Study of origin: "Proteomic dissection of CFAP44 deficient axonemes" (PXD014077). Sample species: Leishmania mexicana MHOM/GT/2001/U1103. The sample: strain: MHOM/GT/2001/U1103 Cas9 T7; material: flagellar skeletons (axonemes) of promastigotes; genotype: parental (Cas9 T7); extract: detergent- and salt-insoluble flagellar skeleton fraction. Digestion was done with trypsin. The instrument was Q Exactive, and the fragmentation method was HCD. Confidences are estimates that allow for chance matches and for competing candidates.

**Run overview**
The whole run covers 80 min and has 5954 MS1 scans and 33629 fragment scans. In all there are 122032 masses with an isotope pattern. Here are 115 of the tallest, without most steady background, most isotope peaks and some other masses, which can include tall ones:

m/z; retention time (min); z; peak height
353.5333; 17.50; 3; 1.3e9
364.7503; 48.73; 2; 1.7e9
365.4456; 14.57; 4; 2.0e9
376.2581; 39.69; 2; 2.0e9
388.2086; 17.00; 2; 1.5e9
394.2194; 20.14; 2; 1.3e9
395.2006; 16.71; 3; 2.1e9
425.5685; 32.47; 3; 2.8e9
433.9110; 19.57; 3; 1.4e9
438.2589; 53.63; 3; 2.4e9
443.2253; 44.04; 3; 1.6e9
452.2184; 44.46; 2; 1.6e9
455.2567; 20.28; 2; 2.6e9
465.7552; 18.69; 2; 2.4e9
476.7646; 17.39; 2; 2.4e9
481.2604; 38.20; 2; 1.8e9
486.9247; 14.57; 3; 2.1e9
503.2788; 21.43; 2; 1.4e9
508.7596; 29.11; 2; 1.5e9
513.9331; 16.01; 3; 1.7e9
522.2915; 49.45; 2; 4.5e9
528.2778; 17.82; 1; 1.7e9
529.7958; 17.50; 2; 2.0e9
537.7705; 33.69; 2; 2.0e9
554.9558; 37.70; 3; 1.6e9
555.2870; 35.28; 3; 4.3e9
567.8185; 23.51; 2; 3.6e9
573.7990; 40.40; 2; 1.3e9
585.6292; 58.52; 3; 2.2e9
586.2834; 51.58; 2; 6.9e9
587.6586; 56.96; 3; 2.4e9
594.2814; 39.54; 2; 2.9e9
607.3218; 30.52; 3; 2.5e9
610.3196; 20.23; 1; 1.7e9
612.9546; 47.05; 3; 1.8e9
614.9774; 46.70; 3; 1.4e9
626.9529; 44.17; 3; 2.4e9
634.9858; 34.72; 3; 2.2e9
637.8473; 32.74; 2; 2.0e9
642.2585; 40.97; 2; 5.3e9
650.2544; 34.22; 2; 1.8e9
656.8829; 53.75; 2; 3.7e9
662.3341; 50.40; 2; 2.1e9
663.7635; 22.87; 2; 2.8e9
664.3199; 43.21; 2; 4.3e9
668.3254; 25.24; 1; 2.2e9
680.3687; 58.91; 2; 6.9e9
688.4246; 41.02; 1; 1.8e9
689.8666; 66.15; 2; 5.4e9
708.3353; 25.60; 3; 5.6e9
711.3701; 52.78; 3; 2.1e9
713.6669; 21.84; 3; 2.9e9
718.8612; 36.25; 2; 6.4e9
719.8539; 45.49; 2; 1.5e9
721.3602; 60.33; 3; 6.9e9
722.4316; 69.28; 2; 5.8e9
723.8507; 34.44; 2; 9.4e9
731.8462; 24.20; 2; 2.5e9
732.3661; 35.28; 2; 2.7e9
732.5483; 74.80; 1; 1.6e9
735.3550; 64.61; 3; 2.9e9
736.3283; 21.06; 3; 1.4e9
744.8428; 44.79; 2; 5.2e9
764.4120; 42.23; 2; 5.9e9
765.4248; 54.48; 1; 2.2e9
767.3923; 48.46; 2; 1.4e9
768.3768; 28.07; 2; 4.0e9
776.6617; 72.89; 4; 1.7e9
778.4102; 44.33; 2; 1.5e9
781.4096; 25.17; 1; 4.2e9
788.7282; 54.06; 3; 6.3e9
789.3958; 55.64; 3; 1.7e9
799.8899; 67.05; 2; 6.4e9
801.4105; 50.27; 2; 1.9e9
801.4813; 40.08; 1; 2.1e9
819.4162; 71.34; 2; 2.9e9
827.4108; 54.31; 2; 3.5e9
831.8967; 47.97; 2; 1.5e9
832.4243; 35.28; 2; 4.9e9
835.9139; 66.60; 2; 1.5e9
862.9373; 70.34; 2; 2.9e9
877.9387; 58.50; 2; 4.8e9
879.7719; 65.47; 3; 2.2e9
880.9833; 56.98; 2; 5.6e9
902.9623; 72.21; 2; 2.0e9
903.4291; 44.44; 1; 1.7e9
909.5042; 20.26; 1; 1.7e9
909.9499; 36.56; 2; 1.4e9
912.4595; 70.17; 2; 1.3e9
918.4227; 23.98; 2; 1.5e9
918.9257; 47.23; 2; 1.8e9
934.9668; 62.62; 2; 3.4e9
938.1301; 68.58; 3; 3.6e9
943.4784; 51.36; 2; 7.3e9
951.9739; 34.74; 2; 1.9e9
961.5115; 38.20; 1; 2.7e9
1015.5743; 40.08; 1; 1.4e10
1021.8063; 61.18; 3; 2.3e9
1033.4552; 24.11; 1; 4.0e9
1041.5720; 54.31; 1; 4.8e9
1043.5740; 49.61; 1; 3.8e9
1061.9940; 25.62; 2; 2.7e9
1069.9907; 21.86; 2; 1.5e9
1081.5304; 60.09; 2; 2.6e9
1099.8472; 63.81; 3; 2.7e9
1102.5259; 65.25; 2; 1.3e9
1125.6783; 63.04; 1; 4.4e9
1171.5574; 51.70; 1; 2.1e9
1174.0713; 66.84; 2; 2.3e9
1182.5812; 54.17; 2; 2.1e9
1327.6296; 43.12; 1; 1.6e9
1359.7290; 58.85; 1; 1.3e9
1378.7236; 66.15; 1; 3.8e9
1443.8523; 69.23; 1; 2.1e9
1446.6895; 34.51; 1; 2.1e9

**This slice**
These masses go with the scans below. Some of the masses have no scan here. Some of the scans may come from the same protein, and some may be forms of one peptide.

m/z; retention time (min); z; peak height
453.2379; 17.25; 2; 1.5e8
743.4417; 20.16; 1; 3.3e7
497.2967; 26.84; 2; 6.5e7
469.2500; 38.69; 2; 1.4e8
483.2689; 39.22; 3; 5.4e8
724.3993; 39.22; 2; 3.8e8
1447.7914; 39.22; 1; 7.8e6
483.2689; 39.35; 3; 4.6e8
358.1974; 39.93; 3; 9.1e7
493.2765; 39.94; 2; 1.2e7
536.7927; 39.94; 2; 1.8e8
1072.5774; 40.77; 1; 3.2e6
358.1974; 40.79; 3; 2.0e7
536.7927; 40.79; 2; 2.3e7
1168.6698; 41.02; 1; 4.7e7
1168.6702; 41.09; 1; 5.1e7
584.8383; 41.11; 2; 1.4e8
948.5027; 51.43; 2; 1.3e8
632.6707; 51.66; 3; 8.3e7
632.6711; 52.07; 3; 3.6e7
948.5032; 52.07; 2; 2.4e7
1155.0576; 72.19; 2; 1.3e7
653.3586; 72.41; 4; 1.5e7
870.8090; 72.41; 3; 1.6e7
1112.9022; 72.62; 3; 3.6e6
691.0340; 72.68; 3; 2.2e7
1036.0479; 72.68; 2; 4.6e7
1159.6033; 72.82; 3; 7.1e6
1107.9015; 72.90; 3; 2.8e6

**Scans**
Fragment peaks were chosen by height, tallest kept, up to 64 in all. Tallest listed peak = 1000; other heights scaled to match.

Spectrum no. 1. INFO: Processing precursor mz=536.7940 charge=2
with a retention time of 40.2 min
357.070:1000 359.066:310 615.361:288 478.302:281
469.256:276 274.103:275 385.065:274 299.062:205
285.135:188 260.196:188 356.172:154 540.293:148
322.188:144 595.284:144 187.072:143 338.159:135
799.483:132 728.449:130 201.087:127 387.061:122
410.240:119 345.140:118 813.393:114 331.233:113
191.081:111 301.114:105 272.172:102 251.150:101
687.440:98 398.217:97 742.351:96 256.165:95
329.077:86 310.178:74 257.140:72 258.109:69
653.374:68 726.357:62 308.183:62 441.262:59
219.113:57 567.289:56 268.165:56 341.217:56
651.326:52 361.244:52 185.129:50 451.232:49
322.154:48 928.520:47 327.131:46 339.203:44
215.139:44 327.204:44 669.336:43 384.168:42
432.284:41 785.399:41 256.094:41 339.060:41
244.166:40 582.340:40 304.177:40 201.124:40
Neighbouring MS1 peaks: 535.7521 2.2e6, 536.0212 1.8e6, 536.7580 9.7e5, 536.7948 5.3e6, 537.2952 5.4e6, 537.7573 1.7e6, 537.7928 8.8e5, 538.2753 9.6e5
Interpretation: SGEALHFALK 0.99
Source protein: Paraflagellar rod component (LMXM_36_4230, E9ATK7)
Peaks accounted for: 615.361 is y_5, 478.302 is y_4, 469.256 is int ALHF, 274.103 is b_3, 260.196 is y_2, 356.172 is int HFA, 322.188 is int ALH, 595.284 is b_6, 799.483 is y_7, 728.449 is y_6, 345.140 is b_4, 813.393 is b_8, 331.233 is y_3, 398.217 is int LHF, 742.351 is b_7, 258.109 is int GEA, 308.183 is y_5(2+), 567.289 is a_6, 451.232 is int EALH, 928.520 is y_8, 327.131 is b_4-18, 256.094 is b_3-18

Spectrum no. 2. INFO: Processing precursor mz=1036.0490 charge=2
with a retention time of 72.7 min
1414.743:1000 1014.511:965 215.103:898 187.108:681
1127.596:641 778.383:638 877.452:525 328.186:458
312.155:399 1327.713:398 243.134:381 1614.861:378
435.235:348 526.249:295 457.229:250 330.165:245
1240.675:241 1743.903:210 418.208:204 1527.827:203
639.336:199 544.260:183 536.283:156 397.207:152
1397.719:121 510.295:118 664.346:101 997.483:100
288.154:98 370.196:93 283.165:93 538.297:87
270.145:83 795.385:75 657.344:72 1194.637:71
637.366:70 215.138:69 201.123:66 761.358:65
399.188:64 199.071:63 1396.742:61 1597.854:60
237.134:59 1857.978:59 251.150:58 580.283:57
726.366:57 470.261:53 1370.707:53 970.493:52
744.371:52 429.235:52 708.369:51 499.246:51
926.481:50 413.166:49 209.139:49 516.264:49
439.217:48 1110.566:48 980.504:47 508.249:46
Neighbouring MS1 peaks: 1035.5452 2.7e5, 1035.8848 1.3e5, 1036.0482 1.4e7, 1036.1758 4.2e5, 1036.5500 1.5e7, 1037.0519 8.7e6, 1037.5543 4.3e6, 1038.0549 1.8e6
Interpretation: DVLESISSLLHVNQTPYR 0.99
Source protein: Paraflagellar rod component (LMXM_36_4230, E9ATK7)
Peaks accounted for: 1414.743 is y_12, 1014.511 is y_8, 215.103 is b_2, 187.108 is a_2, 1127.596 is y_9, 778.383 is y_6, 877.452 is y_7, 328.186 is b_3, 312.155 is int LES-18, 1327.713 is y_11, 243.134 is int LE, 1614.861 is y_14, 435.235 is y_3, 526.249 is b_5-18, 457.229 is b_4, 330.165 is int LES, 1240.675 is y_10, 1743.903 is y_15, 418.208 is y_3-17, 1527.827 is y_13, 639.336 is b_6-18, 544.260 is b_5, 536.283 is y_4, 1397.719 is y_12-17, 664.346 is y_5, 997.483 is y_8-17, 288.154 is int SIS, 270.145 is int SIS-18, 657.344 is b_6, 1194.637 is b_11, 215.138 is int LE-28, 201.123 is int SI, 761.358 is y_6-17, 1396.742 is y_12-18, 237.134 is int HV, 251.150 is int LH, 726.366 is b_7-18, 744.371 is b_7, 429.235 is a_4, 926.481 is b_9-18, 209.139 is int HV-28, 516.264 is a_5, 439.217 is b_4-18, 1110.566 is y_9-17

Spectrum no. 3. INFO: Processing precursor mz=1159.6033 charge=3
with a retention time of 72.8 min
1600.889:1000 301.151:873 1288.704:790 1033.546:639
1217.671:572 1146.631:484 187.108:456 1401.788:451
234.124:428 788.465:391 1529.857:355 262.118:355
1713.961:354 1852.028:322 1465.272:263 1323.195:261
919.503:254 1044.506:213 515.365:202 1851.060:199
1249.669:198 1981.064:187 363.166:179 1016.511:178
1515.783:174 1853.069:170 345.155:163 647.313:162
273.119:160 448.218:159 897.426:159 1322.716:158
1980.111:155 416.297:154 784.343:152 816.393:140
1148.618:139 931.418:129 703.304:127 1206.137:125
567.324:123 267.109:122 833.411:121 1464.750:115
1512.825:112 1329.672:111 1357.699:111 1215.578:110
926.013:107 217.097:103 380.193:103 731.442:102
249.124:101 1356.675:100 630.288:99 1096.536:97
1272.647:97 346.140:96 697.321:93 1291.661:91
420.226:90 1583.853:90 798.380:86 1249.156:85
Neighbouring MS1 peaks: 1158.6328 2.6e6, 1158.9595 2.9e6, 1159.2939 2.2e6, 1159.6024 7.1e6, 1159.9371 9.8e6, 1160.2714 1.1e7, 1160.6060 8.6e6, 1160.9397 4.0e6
Interpretation: SVNFTGNLFSTESLEHIAQLAALNMGSEVLKR 0.99
Source protein: Paraflagellar rod component (LMXM_36_4230, E9ATK7)
Peaks accounted for: 1600.889 is y_15, 301.151 is b_3, 1288.704 is y_12, 1033.546 is y_9, 1217.671 is y_11, 1146.631 is y_10, 187.108 is b_2, 1401.788 is y_13, 234.124 is int NF-28, 788.465 is y_7, 1529.857 is y_14, 262.118 is int NF, 1713.961 is y_16, 919.503 is y_8, 515.365 is y_4, 363.166 is int NFT, 1016.511 is y_9-17, 345.155 is int NFT-18, 273.119 is int TGN, 448.218 is b_4, 416.297 is y_3, 816.393 is b_8-17, 703.304 is b_7-17, 267.109 is int EH, 833.411 is b_8, 1464.750 is y_27(2+), 1512.825 is y_14-17, 926.013 is y_17(2+), 380.193 is int LEH, 731.442 is y_6, 249.124 is int FT, 420.226 is a_4, 1583.853 is y_15-17, 1249.156 is y_23(2+)

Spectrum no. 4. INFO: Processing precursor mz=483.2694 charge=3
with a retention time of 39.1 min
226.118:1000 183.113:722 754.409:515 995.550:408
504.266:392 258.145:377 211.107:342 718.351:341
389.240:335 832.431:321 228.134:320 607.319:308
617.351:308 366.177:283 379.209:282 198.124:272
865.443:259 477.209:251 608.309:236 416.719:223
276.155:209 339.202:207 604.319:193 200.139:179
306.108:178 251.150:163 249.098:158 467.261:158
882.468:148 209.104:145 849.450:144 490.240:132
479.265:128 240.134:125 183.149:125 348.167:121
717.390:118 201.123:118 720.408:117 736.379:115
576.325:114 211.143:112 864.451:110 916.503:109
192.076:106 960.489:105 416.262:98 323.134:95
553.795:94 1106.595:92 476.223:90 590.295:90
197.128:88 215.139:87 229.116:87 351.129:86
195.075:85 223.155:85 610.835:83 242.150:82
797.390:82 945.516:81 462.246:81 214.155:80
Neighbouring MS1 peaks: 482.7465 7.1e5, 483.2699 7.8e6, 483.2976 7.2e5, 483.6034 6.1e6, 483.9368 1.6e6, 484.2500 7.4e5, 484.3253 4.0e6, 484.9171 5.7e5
Interpretation: INPQLQHLDLEK 0.99
Source protein: Paraflagellar rod component (LMXM_36_4230, E9ATK7)
Peaks accounted for: 754.409 is y_6, 995.550 is y_8, 504.266 is y_4, 258.145 is y_2-18, 211.107 is b_2-17, 389.240 is y_3, 228.134 is b_2, 617.351 is y_5, 366.177 is int HLD, 379.209 is int LQH, 865.443 is y_7-17, 276.155 is y_2, 339.202 is int PQL, 604.319 is int PQLQH, 200.139 is a_2, 467.261 is int PQLQ, 882.468 is y_7, 479.265 is int HLDL, 864.451 is y_7-18, 553.795 is y_9-17(2+), 610.835 is y_10(2+)

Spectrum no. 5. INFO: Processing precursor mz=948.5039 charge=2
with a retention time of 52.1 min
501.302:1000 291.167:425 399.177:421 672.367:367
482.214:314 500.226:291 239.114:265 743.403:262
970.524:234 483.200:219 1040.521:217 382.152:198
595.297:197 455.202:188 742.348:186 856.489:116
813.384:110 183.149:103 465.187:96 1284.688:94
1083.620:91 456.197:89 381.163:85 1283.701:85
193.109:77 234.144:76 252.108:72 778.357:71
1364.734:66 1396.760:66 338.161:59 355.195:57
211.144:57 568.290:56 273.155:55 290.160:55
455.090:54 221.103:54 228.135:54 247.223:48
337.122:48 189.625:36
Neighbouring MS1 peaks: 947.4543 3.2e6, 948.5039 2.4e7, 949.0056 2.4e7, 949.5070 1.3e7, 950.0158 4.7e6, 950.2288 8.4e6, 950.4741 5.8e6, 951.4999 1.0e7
Interpretation: FNHTIEALNLAGNPIGSK 0.99
Source protein: Paraflagellar rod component (LMXM_36_4230, E9ATK7)
Peaks accounted for: 501.302 is y_5, 291.167 is y_3, 399.177 is b_3, 672.367 is y_7, 482.214 is b_4-18, 500.226 is b_4, 239.114 is int HT, 743.403 is y_8, 970.524 is y_10, 483.200 is b_4-17, 1040.521 is b_9, 382.152 is b_3-17, 595.297 is b_5-18, 742.348 is b_6, 856.489 is y_9, 813.384 is b_7, 183.149 is int PI-28, 1083.620 is y_11, 381.163 is b_3-18, 1283.701 is y_13, 234.144 is y_2, 252.108 is int NH, 1396.760 is y_14, 355.195 is int PIGS, 211.144 is int PI, 568.290 is b_10-18(2+), 273.155 is y_3-18, 221.103 is int HT-18, 228.135 is int LN

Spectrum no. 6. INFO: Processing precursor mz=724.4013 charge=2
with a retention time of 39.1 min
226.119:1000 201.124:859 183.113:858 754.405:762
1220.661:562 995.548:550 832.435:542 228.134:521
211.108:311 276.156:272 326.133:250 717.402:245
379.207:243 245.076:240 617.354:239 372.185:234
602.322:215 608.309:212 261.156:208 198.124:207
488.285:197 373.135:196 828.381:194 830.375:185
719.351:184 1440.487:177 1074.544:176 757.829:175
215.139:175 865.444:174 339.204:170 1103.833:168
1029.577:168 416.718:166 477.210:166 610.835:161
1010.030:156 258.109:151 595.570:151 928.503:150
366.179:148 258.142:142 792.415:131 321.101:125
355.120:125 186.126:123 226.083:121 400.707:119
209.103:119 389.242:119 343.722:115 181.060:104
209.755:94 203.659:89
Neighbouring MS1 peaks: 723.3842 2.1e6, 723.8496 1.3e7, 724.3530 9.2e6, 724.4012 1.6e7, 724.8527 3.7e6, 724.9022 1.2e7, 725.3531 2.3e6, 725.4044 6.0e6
The same neutral mass as scan 4, in a different charge state and at about the same time. The peaks in common include that scan's b_2, y_2, y_3, y_5, y_6, y_8 and y_10(2+).
Interpretation: INPQLQHLDLEK 0.99
Source protein: Paraflagellar rod component (LMXM_36_4230, E9ATK7)
Peaks accounted for: 754.405 is y_6, 1220.661 is y_10, 995.548 is y_8, 228.134 is b_2, 211.108 is b_2-17, 276.156 is y_2, 717.402 is int PQLQHL, 379.207 is int LQH, 617.354 is y_5, 602.322 is y_10-17(2+), 865.444 is y_7-17, 339.204 is int PQL, 610.835 is y_10(2+), 366.179 is int HLD, 258.142 is y_2-18, 389.242 is y_3

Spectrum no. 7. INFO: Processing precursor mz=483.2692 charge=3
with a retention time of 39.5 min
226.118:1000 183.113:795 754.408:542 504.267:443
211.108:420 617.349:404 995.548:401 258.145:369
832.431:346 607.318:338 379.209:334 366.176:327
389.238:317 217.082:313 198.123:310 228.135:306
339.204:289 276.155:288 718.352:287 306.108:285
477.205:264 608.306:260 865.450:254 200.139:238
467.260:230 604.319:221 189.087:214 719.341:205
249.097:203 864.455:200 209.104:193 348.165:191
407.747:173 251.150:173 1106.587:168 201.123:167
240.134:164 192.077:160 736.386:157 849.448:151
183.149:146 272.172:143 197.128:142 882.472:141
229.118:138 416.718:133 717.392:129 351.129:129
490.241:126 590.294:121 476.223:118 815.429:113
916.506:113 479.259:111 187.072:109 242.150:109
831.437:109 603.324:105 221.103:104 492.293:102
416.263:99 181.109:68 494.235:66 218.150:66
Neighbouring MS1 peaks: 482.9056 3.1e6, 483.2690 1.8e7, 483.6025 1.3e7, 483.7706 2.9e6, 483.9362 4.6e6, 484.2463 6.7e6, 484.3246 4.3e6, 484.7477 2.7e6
Same precursor as scan 4 and at about the same time. The peaks in common include that scan's b_2, y_2, y_3, y_4, y_5, y_6, y_7 and y_8.
Interpretation: INPQLQHLDLEK 0.99
Source protein: Paraflagellar rod component (LMXM_36_4230, E9ATK7)
Peaks accounted for: 754.408 is y_6, 504.267 is y_4, 211.108 is b_2-17, 617.349 is y_5, 995.548 is y_8, 258.145 is y_2-18, 379.209 is int LQH, 366.176 is int HLD, 389.238 is y_3, 228.135 is b_2, 339.204 is int PQL, 276.155 is y_2, 865.450 is y_7-17, 200.139 is a_2, 467.260 is int PQLQ, 604.319 is int PQLQH, 864.455 is y_7-18, 1106.587 is y_9-17, 882.472 is y_7, 479.259 is int HLDL, 831.437 is b_7, 492.293 is int LQHL, 494.235 is int QHLD

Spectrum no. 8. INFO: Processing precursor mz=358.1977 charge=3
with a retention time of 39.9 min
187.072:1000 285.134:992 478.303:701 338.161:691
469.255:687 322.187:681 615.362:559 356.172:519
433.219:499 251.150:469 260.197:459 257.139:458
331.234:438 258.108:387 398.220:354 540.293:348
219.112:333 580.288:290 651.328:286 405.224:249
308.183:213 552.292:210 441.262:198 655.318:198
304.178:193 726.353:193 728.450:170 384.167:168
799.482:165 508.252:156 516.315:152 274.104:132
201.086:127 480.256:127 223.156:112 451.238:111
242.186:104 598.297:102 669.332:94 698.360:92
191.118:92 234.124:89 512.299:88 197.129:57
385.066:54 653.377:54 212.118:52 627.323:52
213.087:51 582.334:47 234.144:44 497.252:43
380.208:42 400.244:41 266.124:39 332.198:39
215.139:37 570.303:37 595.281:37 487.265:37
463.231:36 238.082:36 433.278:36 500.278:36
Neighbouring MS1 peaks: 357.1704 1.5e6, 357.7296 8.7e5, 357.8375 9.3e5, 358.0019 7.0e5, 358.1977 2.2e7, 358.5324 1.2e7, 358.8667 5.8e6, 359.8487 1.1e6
The same neutral mass as scan 1, in a different charge state and at about the same time. Recurring here: scan 1's b_6, y_2, y_3, y_4, y_5, y_5(2+), y_6 and y_7.
Interpretation: SGEALHFALK 0.99
Source protein: Paraflagellar rod component (LMXM_36_4230, E9ATK7)
Peaks accounted for: 478.303 is y_4, 615.362 is y_5, 260.197 is y_2, 331.234 is y_3, 308.183 is y_5(2+), 728.450 is y_6, 799.482 is y_7, 274.104 is b_3, 242.186 is y_2-18, 400.244 is y_7(2+), 595.281 is b_6

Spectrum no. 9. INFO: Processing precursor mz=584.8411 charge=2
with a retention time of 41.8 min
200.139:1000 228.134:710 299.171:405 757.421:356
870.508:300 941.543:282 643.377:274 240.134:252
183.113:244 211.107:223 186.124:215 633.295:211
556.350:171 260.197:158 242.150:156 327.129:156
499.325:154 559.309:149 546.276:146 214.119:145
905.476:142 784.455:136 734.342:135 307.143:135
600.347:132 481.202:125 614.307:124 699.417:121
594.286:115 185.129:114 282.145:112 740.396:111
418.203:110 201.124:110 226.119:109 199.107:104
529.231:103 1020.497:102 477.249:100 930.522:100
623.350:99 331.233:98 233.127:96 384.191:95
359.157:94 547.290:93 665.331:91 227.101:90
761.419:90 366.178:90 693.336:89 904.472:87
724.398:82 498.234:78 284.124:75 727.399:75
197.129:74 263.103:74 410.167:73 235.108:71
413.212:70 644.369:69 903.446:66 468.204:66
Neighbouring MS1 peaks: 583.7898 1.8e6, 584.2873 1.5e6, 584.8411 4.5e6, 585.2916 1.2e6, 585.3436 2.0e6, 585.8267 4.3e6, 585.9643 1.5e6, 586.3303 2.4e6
Interpretation: NLALNSGPAALK 0.99
Source protein: Paraflagellar rod component (LMXM_36_4230, E9ATK7)
Peaks accounted for: 200.139 is a_2, 228.134 is b_2, 299.171 is b_3, 757.421 is y_8, 870.508 is y_9, 941.543 is y_10, 643.377 is y_7, 240.134 is int PAA, 211.107 is b_2-17, 556.350 is y_6, 260.197 is y_2, 499.325 is y_5, 185.129 is int LA, 282.145 is b_3-17, 740.396 is y_8-17, 226.119 is int GPA, 331.233 is y_3

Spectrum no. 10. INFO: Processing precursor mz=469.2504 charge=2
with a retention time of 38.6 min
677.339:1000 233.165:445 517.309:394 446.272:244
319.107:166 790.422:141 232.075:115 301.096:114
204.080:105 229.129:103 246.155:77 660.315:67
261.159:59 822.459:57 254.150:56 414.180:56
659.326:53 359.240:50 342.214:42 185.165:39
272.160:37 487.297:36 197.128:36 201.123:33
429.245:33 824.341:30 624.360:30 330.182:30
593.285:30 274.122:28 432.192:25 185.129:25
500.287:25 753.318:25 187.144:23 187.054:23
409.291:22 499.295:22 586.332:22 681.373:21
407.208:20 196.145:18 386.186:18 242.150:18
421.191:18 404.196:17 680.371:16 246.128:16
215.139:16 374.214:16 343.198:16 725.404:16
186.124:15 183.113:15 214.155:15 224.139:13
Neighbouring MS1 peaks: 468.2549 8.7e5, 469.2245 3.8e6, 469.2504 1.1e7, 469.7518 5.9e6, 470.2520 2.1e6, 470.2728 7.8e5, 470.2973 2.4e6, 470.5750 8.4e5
Interpretation: FLC(cam)ASLAR 0.99
Source protein: Paraflagellar rod component (LMXM_36_4230, E9ATK7)
Peaks accounted for: 677.339 is y_6, 233.165 is a_2, 517.309 is y_5, 446.272 is y_4, 319.107 is int C(cam)AS, 790.422 is y_7, 232.075 is int C(cam)A, 301.096 is int C(cam)AS-18, 204.080 is int C(cam)A-28, 229.129 is y_2-17, 246.155 is y_2, 660.315 is y_6-17, 261.159 is b_2, 254.150 is int ASL-18, 659.326 is y_6-18, 359.240 is y_3, 342.214 is y_3-17, 272.160 is int ASL, 201.123 is int SL, 429.245 is y_4-17, 274.122 is int LC(cam), 432.192 is int LC(cam)AS, 185.129 is int LA, 500.287 is y_5-17, 499.295 is y_5-18, 421.191 is b_3, 246.128 is int LC(cam)-28, 343.198 is int ASLA, 183.113 is int SL-18

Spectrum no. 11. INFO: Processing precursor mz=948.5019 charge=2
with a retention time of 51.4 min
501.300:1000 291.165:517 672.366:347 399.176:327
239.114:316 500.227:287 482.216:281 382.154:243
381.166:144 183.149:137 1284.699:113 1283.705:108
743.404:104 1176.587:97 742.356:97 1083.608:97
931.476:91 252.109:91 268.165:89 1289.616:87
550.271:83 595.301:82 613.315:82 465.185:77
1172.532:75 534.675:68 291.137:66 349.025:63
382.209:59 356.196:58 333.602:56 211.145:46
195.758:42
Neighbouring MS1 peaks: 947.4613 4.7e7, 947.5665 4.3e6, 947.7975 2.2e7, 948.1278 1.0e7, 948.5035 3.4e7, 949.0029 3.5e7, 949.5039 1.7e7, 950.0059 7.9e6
Same precursor as scan 5. Shared peaks include that scan's b_4, b_6, y_3, y_5, y_7, y_8, y_11 and y_13.
Interpretation: FNHTIEALNLAGNPIGSK 0.99
Source protein: Paraflagellar rod component (LMXM_36_4230, E9ATK7)
Peaks accounted for: 501.300 is y_5, 291.165 is y_3, 672.366 is y_7, 399.176 is b_3, 239.114 is int HT, 500.227 is b_4, 482.216 is b_4-18, 382.154 is b_3-17, 381.166 is b_3-18, 183.149 is int PI-28, 1284.699 is y_13 13C, 1283.705 is y_13, 743.404 is y_8, 742.356 is b_6, 1083.608 is y_11, 252.109 is int NH, 268.165 is int PIG, 595.301 is b_5-18, 613.315 is b_5, 382.209 is int GNPI, 211.145 is int PI

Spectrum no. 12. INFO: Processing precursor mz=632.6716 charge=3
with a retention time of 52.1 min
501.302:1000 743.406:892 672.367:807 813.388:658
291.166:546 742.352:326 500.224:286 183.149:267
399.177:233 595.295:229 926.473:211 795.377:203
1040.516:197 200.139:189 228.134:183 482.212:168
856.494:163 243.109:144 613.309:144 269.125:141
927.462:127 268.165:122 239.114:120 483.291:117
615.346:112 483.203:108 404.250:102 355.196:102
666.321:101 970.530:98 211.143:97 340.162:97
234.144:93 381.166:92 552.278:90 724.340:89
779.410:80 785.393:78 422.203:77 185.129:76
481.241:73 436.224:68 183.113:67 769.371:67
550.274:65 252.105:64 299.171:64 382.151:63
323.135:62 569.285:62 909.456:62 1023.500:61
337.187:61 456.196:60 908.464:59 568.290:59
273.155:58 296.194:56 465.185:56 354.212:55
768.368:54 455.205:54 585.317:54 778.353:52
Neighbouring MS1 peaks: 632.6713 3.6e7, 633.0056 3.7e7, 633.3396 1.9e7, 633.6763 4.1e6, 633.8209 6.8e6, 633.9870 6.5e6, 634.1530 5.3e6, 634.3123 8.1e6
Same neutral mass as scan 5, in a different charge state and at about the same time. Shared peaks include that scan's b_9, y_2, y_3, y_5, y_7, y_8, y_9 and y_10.
Interpretation: FNHTIEALNLAGNPIGSK 0.99
Source protein: Paraflagellar rod component (LMXM_36_4230, E9ATK7)
Peaks accounted for: 501.302 is y_5, 743.406 is y_8, 672.367 is y_7, 813.388 is b_7, 291.166 is y_3, 742.352 is b_6, 500.224 is b_4, 183.149 is int PI-28, 399.177 is b_3, 595.295 is b_5-18, 926.473 is b_8, 795.377 is b_7-18, 1040.516 is b_9, 200.139 is int LN-28, 228.134 is int LN, 482.212 is b_4-18, 856.494 is y_9, 243.109 is int AGN, 613.309 is b_5, 269.125 is int GNP, 268.165 is int PIG, 239.114 is int HT, 483.291 is y_5-18, 615.346 is y_6, 483.203 is b_4-17, 404.250 is y_4, 355.196 is int PIGS, 970.530 is y_10, 211.143 is int PI, 340.162 is int AGNP, 234.144 is y_2, 381.166 is b_3-18, 724.340 is b_6-18, 785.393 is a_7, 185.129 is int AL, 481.241 is int HTIE, 299.171 is y_6-18(2+), 382.151 is b_3-17, 908.464 is b_8-18, 273.155 is y_3-18, 585.317 is a_5

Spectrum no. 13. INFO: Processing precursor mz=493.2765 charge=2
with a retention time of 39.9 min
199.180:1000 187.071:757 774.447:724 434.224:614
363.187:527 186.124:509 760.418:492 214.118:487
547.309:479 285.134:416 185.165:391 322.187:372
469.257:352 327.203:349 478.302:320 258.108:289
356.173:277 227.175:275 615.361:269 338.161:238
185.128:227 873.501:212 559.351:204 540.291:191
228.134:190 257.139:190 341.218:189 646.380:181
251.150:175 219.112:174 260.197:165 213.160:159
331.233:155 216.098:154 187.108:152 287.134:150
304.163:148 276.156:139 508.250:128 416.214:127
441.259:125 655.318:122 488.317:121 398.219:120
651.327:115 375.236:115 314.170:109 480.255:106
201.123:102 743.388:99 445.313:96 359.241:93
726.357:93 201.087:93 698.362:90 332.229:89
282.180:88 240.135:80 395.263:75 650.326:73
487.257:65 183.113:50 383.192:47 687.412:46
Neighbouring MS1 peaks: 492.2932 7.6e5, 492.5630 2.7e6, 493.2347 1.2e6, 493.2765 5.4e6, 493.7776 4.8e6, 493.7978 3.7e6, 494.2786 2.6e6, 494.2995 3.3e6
Against scan 8, the neutral mass is about 87.03 Da lighter. The two peak together, so the shorter may have broken off the longer in the ion source. Recurring here: that scan's y_2, y_3, y_4 and y_5. Shifted by that mass: scan 8's b_3 to 187.071 (b_2 here), b_6 to 508.250 (b_5 here).
Interpretation: GEALHFALK 0.99
Source protein: Paraflagellar rod component (LMXM_36_4230, E9ATK7)
Peaks accounted for: 187.071 is b_2, 478.302 is y_4, 258.108 is b_3, 615.361 is y_5, 260.197 is y_2, 331.233 is y_3, 508.250 is b_5, 655.318 is b_6, 480.255 is a_5, 726.357 is b_7, 698.362 is a_7

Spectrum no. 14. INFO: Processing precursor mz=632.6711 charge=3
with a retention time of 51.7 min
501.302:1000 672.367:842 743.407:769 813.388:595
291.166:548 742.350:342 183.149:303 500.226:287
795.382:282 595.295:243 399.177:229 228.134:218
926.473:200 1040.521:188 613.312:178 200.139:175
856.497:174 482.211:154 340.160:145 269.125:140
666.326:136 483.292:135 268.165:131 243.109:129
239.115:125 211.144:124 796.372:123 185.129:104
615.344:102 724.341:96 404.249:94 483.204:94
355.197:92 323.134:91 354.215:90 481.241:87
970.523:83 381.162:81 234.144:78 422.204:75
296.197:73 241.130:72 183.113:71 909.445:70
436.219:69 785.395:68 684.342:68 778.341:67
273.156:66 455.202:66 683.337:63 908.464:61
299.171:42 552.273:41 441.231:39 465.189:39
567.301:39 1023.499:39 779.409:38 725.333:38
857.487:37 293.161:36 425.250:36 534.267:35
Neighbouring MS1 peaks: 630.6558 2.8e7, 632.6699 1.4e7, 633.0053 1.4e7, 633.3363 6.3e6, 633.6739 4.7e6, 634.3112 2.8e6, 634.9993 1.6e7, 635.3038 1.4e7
Same precursor as scan 12 and at about the same time. The peaks in common include scan 12's y_3, y_4, y_5, y_6, y_7, y_8, y_9 and y_10.
Interpretation: FNHTIEALNLAGNPIGSK 0.99
Source protein: Paraflagellar rod component (LMXM_36_4230, E9ATK7)
Peaks accounted for: 501.302 is y_5, 672.367 is y_7, 743.407 is y_8, 813.388 is b_7, 291.166 is y_3, 742.350 is b_6, 183.149 is int PI-28, 500.226 is b_4, 795.382 is b_7-18, 595.295 is b_5-18, 399.177 is b_3, 228.134 is int LN, 926.473 is b_8, 1040.521 is b_9, 613.312 is b_5, 200.139 is int LN-28, 856.497 is y_9, 482.211 is b_4-18, 340.160 is int AGNP, 269.125 is int GNP, 483.292 is y_5-18, 268.165 is int PIG, 243.109 is int AGN, 239.115 is int HT, 211.144 is int PI, 185.129 is int AL, 615.344 is y_6, 724.341 is b_6-18, 404.249 is y_4, 483.204 is b_4-17, 355.197 is int PIGS, 481.241 is int HTIE, 970.523 is y_10, 381.162 is b_3-18, 234.144 is y_2, 909.445 is b_8-17, 785.395 is a_7, 273.156 is y_3-18, 908.464 is b_8-18, 299.171 is y_6-18(2+), 1023.499 is b_9-17, 725.333 is b_6-17

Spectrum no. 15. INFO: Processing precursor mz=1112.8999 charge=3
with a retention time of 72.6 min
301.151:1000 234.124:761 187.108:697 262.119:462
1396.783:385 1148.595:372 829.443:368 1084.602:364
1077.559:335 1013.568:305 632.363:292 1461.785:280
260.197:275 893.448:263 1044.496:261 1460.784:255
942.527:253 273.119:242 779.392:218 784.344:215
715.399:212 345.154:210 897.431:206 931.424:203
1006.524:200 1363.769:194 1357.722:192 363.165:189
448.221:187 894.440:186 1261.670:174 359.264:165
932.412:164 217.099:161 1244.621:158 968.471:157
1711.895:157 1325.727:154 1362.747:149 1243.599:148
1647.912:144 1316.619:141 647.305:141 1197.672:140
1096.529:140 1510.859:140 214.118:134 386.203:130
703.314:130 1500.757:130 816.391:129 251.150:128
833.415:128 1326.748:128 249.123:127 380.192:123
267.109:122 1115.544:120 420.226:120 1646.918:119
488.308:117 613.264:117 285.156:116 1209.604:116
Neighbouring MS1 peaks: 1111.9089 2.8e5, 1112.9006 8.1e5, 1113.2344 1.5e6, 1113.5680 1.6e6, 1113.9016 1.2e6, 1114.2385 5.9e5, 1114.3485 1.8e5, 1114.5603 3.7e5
Compared with scan 3, this peptide measures about 140.11 Da lighter. The peaks in common include that scan's b_2, b_3, b_4 and b_8. Shifted by that mass: that scan's y_8 to 779.392 (y_7 here), y_9 to 893.448 (y_8 here), y_10 to 1006.524 (y_9 here), y_11 to 1077.559 (y_10 here), y_12 to 1148.595 (y_11 here).
Interpretation: SVNFTGNLFSTESLEHIAQLAALNM(ox)GSEVLK 0.99
Source protein: Paraflagellar rod component (LMXM_36_4230, E9ATK7)
Peaks accounted for: 301.151 is b_3, 187.108 is b_2, 1396.783 is y_14-64, 1148.595 is y_11, 829.443 is y_8-64, 1084.602 is y_11-64, 1077.559 is y_10, 1013.568 is y_10-64, 632.363 is y_6, 1461.785 is y_14 13C, 260.197 is y_2, 893.448 is y_8, 1460.784 is y_14, 942.527 is y_9-64, 273.119 is int TGN, 779.392 is y_7, 715.399 is y_7-64, 345.154 is int NFT-18, 1006.524 is y_9, 363.165 is int NFT, 448.221 is b_4, 1261.670 is y_12, 359.264 is y_3, 1647.912 is y_16-64 13C, 386.203 is int TGNL, 703.314 is b_7-17, 816.391 is b_8-17, 833.415 is b_8, 380.192 is int LEH, 420.226 is a_4, 1646.918 is y_16-64, 488.308 is y_4, 285.156 is int GNL

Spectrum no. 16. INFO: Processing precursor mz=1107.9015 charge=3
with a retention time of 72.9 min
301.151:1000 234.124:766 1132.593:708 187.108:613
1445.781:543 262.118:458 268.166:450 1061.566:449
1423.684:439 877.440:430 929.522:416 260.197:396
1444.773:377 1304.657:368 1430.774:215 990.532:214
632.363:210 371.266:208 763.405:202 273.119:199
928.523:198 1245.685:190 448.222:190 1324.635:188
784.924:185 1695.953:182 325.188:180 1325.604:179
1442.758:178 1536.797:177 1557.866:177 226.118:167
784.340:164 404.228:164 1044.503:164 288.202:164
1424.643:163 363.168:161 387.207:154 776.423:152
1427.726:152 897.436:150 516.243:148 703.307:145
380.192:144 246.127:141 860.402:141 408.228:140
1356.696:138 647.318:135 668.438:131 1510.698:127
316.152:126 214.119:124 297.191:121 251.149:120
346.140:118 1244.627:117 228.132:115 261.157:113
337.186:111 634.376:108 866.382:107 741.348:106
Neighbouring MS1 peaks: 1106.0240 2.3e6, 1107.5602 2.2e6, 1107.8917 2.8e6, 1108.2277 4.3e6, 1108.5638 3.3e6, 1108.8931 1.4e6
Interpretation: SVNFTGNLFSTESLEHIAQLAALNMGSEVLK via the M+1 peak 0.85; or another sequence or form 0.15
Source protein: Paraflagellar rod component (LMXM_36_4230, E9ATK7)
Peaks accounted for: 301.151 is b_3, 1132.593 is y_11, 187.108 is b_2, 1445.781 is y_14 13C, 1061.566 is y_10, 877.440 is y_8, 260.197 is y_2, 1444.773 is y_14, 990.532 is y_9, 632.363 is y_6, 763.405 is y_7, 273.119 is int TGN, 1245.685 is y_12, 448.222 is b_4, 1557.866 is y_15, 363.168 is int NFT, 703.307 is b_7-17, 380.192 is int LEH, 860.402 is y_8-17, 1356.696 is y_13-17, 316.152 is int SEV, 1244.627 is y_23(2+)

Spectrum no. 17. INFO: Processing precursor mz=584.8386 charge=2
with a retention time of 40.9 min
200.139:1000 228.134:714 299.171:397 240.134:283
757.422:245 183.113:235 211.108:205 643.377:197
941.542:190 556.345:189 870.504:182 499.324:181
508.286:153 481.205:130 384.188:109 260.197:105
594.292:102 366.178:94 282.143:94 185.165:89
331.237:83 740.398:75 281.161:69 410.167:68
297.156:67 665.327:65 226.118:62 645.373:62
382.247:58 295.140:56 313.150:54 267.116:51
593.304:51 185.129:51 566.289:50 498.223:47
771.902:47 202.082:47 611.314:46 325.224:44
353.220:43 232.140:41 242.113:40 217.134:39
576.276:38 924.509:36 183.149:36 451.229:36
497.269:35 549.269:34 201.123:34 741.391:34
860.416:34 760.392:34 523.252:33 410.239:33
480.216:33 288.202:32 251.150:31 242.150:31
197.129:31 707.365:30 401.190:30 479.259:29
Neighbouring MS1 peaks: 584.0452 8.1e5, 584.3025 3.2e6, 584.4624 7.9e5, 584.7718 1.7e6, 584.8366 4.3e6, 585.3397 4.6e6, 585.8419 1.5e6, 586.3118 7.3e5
The same precursor as scan 9. The peaks in common include that scan's y_2, y_3, y_5, y_6, y_7, y_8, y_9 and y_10.
Interpretation: NLALNSGPAALK 0.99
Source protein: Paraflagellar rod component (LMXM_36_4230, E9ATK7)
Peaks accounted for: 200.139 is a_2, 228.134 is b_2, 299.171 is b_3, 240.134 is int PAA, 757.422 is y_8, 211.108 is b_2-17, 643.377 is y_7, 941.542 is y_10, 556.345 is y_6, 870.504 is y_9, 499.324 is y_5, 508.286 is b_5-18, 260.197 is y_2, 282.143 is b_3-17, 331.237 is y_3, 740.398 is y_8-17, 281.161 is b_3-18, 297.156 is int GPAA, 226.118 is int GPA, 313.150 is int SGPA, 185.129 is int LA, 202.082 is int NS, 353.220 is int PAAL, 242.113 is int SGP, 924.509 is y_10-17

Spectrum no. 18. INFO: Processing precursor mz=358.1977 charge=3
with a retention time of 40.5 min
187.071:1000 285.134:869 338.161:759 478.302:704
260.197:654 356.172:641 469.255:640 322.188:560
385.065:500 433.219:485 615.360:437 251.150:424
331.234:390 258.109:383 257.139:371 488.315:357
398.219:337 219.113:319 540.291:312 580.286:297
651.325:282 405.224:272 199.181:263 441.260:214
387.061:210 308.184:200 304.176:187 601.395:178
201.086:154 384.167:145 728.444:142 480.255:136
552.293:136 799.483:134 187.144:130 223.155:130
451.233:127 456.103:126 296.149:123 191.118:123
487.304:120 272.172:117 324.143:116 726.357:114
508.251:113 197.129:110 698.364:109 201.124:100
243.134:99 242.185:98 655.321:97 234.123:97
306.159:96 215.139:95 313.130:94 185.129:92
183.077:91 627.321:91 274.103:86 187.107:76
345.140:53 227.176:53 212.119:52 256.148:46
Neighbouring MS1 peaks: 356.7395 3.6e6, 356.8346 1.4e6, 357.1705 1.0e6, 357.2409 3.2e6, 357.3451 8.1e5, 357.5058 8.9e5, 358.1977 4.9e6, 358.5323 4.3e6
Same precursor as scan 8. Shared peaks include scan 8's b_3, y_2, y_3, y_4, y_5, y_5(2+), y_6 and y_7.
Interpretation: SGEALHFALK 0.99
Source protein: Paraflagellar rod component (LMXM_36_4230, E9ATK7)
Peaks accounted for: 478.302 is y_4, 260.197 is y_2, 615.360 is y_5, 331.234 is y_3, 308.184 is y_5(2+), 728.444 is y_6, 799.483 is y_7, 242.185 is y_2-18, 274.103 is b_3, 345.140 is b_4

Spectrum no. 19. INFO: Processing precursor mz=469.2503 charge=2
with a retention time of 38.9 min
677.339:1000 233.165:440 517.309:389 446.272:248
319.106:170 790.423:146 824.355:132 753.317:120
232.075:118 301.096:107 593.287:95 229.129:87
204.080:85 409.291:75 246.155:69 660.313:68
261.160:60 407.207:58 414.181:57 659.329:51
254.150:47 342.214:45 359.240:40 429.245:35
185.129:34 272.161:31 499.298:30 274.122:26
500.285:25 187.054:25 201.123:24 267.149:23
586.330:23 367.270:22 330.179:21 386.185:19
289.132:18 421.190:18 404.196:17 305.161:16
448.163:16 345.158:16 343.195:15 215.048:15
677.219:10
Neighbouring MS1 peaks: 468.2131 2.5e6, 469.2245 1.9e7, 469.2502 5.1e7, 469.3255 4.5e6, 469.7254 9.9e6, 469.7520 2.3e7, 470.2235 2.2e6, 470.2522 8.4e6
The same precursor as scan 10 and at about the same time. Shared peaks include that scan's b_2, b_3, y_2, y_3, y_4, y_5, y_6 and y_7.
Interpretation: FLC(cam)ASLAR 0.99
Source protein: Paraflagellar rod component (LMXM_36_4230, E9ATK7)
Peaks accounted for: 677.339 is y_6, 233.165 is a_2, 517.309 is y_5, 446.272 is y_4, 319.106 is int C(cam)AS, 790.423 is y_7, 232.075 is int C(cam)A, 301.096 is int C(cam)AS-18, 229.129 is y_2-17, 204.080 is int C(cam)A-28, 246.155 is y_2, 660.313 is y_6-17, 261.160 is b_2, 659.329 is y_6-18, 254.150 is int ASL-18, 342.214 is y_3-17, 359.240 is y_3, 429.245 is y_4-17, 185.129 is int LA, 272.161 is int ASL, 499.298 is y_5-18, 274.122 is int LC(cam), 500.285 is y_5-17, 201.123 is int SL, 421.190 is b_3, 345.158 is int LC(cam)A, 343.195 is int ASLA

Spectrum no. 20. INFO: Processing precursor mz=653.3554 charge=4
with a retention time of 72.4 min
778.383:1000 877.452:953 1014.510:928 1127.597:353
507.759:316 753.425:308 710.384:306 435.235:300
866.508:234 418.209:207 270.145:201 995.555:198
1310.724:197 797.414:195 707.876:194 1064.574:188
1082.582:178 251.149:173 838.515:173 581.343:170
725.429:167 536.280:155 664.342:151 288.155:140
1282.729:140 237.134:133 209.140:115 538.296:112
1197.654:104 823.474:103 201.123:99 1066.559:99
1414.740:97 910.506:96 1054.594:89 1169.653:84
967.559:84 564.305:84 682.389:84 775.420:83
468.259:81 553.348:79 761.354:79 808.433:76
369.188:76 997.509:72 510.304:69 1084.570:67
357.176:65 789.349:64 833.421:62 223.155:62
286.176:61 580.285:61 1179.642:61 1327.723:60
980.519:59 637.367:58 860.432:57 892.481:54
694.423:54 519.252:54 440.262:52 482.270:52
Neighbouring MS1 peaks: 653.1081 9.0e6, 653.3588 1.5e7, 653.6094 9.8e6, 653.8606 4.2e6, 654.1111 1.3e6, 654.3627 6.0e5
Interpretation: TAIPRDVLESISSLLHVNQTPYR via the M+1 peak 0.99
Source protein: Paraflagellar rod component (LMXM_36_4230, E9ATK7)
Peaks accounted for: 778.383 is y_6, 877.452 is y_7, 1014.510 is y_8, 1127.597 is y_9, 507.759 is y_8(2+), 753.425 is b_7, 710.384 is int PRDVLE, 435.235 is y_3, 866.508 is b_8, 418.209 is y_3-17, 270.145 is int SIS-18, 995.555 is b_9, 707.876 is y_12(2+), 1064.574 is b_10-18, 1082.582 is b_10, 251.149 is int LH, 838.515 is a_8, 581.343 is int PRDVL, 725.429 is a_7, 536.280 is y_4, 664.342 is y_5, 288.155 is int SIS, 237.134 is int HV, 209.140 is int HV-28, 201.123 is int SI, 1414.740 is y_12, 1054.594 is a_10, 967.559 is a_9, 564.305 is y_9(2+), 775.420 is y_20(3+), 468.259 is int PRDV, 761.354 is y_6-17, 369.188 is int PRD, 223.155 is int LH-28, 286.176 is b_3, 1327.723 is y_11, 860.432 is y_7-17, 519.252 is y_4-17, 482.270 is int IPRD

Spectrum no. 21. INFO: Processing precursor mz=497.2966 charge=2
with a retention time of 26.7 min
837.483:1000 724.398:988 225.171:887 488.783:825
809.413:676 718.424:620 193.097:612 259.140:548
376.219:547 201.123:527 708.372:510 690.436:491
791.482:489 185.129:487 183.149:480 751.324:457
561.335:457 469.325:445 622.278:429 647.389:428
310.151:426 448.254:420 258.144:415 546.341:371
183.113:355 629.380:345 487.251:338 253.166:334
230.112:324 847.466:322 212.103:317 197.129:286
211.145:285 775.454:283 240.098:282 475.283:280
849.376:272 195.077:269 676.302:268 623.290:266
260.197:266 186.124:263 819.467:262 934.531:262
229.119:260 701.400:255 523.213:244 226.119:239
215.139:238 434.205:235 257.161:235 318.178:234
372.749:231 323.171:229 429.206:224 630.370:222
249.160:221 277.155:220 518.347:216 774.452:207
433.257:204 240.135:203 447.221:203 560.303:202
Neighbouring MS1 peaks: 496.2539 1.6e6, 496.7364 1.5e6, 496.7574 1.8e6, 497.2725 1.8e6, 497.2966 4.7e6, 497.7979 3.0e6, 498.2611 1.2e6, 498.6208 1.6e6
Interpretation: RLYLTATR 0.99
Source protein: Paraflagellar rod component (LMXM_36_4230, E9ATK7)
Peaks accounted for: 837.483 is y_7, 724.398 is y_6, 488.783 is parent-17(2+), 718.424 is b_6, 259.140 is y_2-17, 791.482 is a_7, 561.335 is y_5, 647.389 is b_5, 448.254 is y_4, 546.341 is b_4, 629.380 is b_5-18, 253.166 is b_2-17, 819.467 is b_7, 701.400 is b_6-17, 518.347 is a_4, 433.257 is b_3

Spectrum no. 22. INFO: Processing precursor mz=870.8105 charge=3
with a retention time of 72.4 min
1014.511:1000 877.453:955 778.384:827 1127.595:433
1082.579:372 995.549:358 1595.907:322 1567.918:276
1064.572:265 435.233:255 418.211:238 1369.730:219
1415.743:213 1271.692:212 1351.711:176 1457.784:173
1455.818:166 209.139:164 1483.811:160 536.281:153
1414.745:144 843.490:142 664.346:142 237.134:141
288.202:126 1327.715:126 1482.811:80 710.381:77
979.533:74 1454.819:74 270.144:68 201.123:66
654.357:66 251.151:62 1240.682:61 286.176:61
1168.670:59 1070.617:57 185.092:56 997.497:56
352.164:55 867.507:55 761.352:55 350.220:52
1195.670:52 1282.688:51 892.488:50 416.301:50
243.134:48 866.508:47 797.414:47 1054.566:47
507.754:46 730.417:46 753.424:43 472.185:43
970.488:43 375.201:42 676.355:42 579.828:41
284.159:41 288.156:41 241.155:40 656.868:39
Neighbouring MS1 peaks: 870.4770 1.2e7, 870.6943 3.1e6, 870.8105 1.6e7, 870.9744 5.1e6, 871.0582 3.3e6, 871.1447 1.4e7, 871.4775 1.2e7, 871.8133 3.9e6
Interpretation: TAIPRDVLESISSLLHVNQTPYR via the M+1 peak 0.99
Source protein: Paraflagellar rod component (LMXM_36_4230, E9ATK7)
Peaks accounted for: 1014.511 is y_8, 877.453 is y_7, 778.384 is y_6, 1127.595 is y_9, 1082.579 is b_10, 995.549 is b_9, 1595.907 is b_15, 1064.572 is b_10-18, 435.233 is y_3, 418.211 is y_3-17, 1369.730 is b_13, 1415.743 is y_12 13C, 1351.711 is b_13-18, 1455.818 is a_14 13C, 209.139 is int HV-28, 1483.811 is b_14 13C, 536.281 is y_4, 1414.745 is y_12, 664.346 is y_5, 237.134 is int HV, 1327.715 is y_11, 1482.811 is b_14, 710.381 is int PRDVLE, 1454.819 is a_14, 270.144 is int SIS-18, 201.123 is int SI, 654.357 is b_6, 251.151 is int LH, 1240.682 is y_10, 286.176 is b_3, 997.497 is y_8-17, 867.507 is b_8 13C, 761.352 is y_6-17, 350.220 is int LHV, 1195.670 is b_11, 1282.688 is b_12, 243.134 is int LE, 866.508 is b_8, 507.754 is y_8(2+), 753.424 is b_7, 676.355 is b_13-18(2+), 288.156 is int SIS

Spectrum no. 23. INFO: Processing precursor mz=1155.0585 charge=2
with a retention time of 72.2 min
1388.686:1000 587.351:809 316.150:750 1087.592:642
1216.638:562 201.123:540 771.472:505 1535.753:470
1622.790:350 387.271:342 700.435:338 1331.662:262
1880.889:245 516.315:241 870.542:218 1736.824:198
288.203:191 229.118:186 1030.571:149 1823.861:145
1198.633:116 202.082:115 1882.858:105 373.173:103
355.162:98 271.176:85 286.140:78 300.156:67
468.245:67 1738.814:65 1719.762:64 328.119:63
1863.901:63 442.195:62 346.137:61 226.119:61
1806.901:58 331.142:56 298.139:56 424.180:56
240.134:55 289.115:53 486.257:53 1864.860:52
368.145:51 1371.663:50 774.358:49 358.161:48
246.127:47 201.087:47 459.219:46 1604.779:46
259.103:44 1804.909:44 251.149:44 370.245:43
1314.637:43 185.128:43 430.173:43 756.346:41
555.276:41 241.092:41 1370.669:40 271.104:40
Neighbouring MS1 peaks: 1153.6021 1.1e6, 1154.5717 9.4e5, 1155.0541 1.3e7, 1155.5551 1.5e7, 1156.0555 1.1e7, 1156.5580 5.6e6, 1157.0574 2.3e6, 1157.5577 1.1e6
Interpretation: SLDLGSNSFGDEGC(cam)VAIAEVLR 0.99
Source protein: Paraflagellar rod component (LMXM_36_4230, E9ATK7)
Peaks accounted for: 1388.686 is y_13, 587.351 is y_5, 316.150 is b_3, 1087.592 is y_10, 1216.638 is y_11, 201.123 is b_2, 771.472 is y_7, 1535.753 is y_14, 1622.790 is y_15, 387.271 is y_3, 700.435 is y_6, 1331.662 is y_12, 1880.889 is y_18, 516.315 is y_4, 870.542 is y_8, 1736.824 is y_16, 288.203 is y_2, 229.118 is int LD, 1030.571 is y_9, 1823.861 is y_17, 1198.633 is y_11-18, 202.082 is int SN, 373.173 is int DLGS, 271.176 is y_2-17, 286.140 is int DLG, 300.156 is int AEV, 468.245 is b_5-18, 346.137 is int GSNS, 331.142 is int C(cam)VA, 298.139 is b_3-18, 289.115 is int SNS, 486.257 is b_5, 1371.663 is y_13-17, 774.358 is b_8, 201.087 is int AE, 1604.779 is y_15-18, 259.103 is int GSN, 370.245 is y_3-17, 1314.637 is y_12-17, 185.128 is int AI, 756.346 is b_8-18, 555.276 is b_6-18, 241.092 is int GSN-18, 1370.669 is y_13-18, 271.104 is int SNS-18

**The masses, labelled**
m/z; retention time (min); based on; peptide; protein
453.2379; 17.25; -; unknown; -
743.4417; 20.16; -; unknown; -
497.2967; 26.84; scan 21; RLYLTATR; Paraflagellar rod component (E9ATK7)
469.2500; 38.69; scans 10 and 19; FLC(cam)ASLAR; Paraflagellar rod component (E9ATK7)
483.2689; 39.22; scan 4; INPQLQHLDLEK; Paraflagellar rod component (E9ATK7)
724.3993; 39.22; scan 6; INPQLQHLDLEK; Paraflagellar rod component (E9ATK7)
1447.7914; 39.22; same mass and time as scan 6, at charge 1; INPQLQHLDLEK; Paraflagellar rod component (E9ATK7)
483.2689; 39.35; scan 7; INPQLQHLDLEK; Paraflagellar rod component (E9ATK7)
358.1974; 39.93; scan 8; SGEALHFALK; Paraflagellar rod component (E9ATK7)
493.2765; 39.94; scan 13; GEALHFALK; Paraflagellar rod component (E9ATK7)
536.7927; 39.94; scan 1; SGEALHFALK; Paraflagellar rod component (E9ATK7)
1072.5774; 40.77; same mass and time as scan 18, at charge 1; SGEALHFALK; Paraflagellar rod component (E9ATK7)
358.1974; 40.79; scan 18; SGEALHFALK; Paraflagellar rod component (E9ATK7)
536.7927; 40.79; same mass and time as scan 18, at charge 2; SGEALHFALK; Paraflagellar rod component (E9ATK7)
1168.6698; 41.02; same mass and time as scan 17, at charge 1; NLALNSGPAALK; Paraflagellar rod component (E9ATK7)
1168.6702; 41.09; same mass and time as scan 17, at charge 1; NLALNSGPAALK; Paraflagellar rod component (E9ATK7)
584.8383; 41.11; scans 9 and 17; NLALNSGPAALK; Paraflagellar rod component (E9ATK7)
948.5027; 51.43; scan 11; FNHTIEALNLAGNPIGSK; Paraflagellar rod component (E9ATK7)
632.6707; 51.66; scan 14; FNHTIEALNLAGNPIGSK; Paraflagellar rod component (E9ATK7)
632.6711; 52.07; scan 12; FNHTIEALNLAGNPIGSK; Paraflagellar rod component (E9ATK7)
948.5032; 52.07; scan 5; FNHTIEALNLAGNPIGSK; Paraflagellar rod component (E9ATK7)
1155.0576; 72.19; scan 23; SLDLGSNSFGDEGC(cam)VAIAEVLR; Paraflagellar rod component (E9ATK7)
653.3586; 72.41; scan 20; TAIPRDVLESISSLLHVNQTPYR via the M+1 peak; Paraflagellar rod component (E9ATK7)
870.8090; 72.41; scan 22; TAIPRDVLESISSLLHVNQTPYR via the M+1 peak; Paraflagellar rod component (E9ATK7)
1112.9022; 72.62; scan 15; SVNFTGNLFSTESLEHIAQLAALNM(ox)GSEVLK; Paraflagellar rod component (E9ATK7)
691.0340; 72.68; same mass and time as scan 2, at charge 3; DVLESISSLLHVNQTPYR; Paraflagellar rod component (E9ATK7)
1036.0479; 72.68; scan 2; DVLESISSLLHVNQTPYR; Paraflagellar rod component (E9ATK7)
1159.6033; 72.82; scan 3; SVNFTGNLFSTESLEHIAQLAALNMGSEVLKR; Paraflagellar rod component (E9ATK7)
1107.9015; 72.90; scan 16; SVNFTGNLFSTESLEHIAQLAALNMGSEVLK via the M+1 peak; Paraflagellar rod component (E9ATK7)

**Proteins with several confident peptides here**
- Scans 1, 2, 3, 4, 5, 6, 7, 8, 9, 10, 11, 12, 13, 14, 15, 16, 17, 18, 19, 20, 21, 22 and 23: 12 peptides of Paraflagellar rod component (LMXM_36_4230, E9ATK7). These scans cover residues 757-768, 800-807, 869-907 and 946-1030 of its 1079 residues.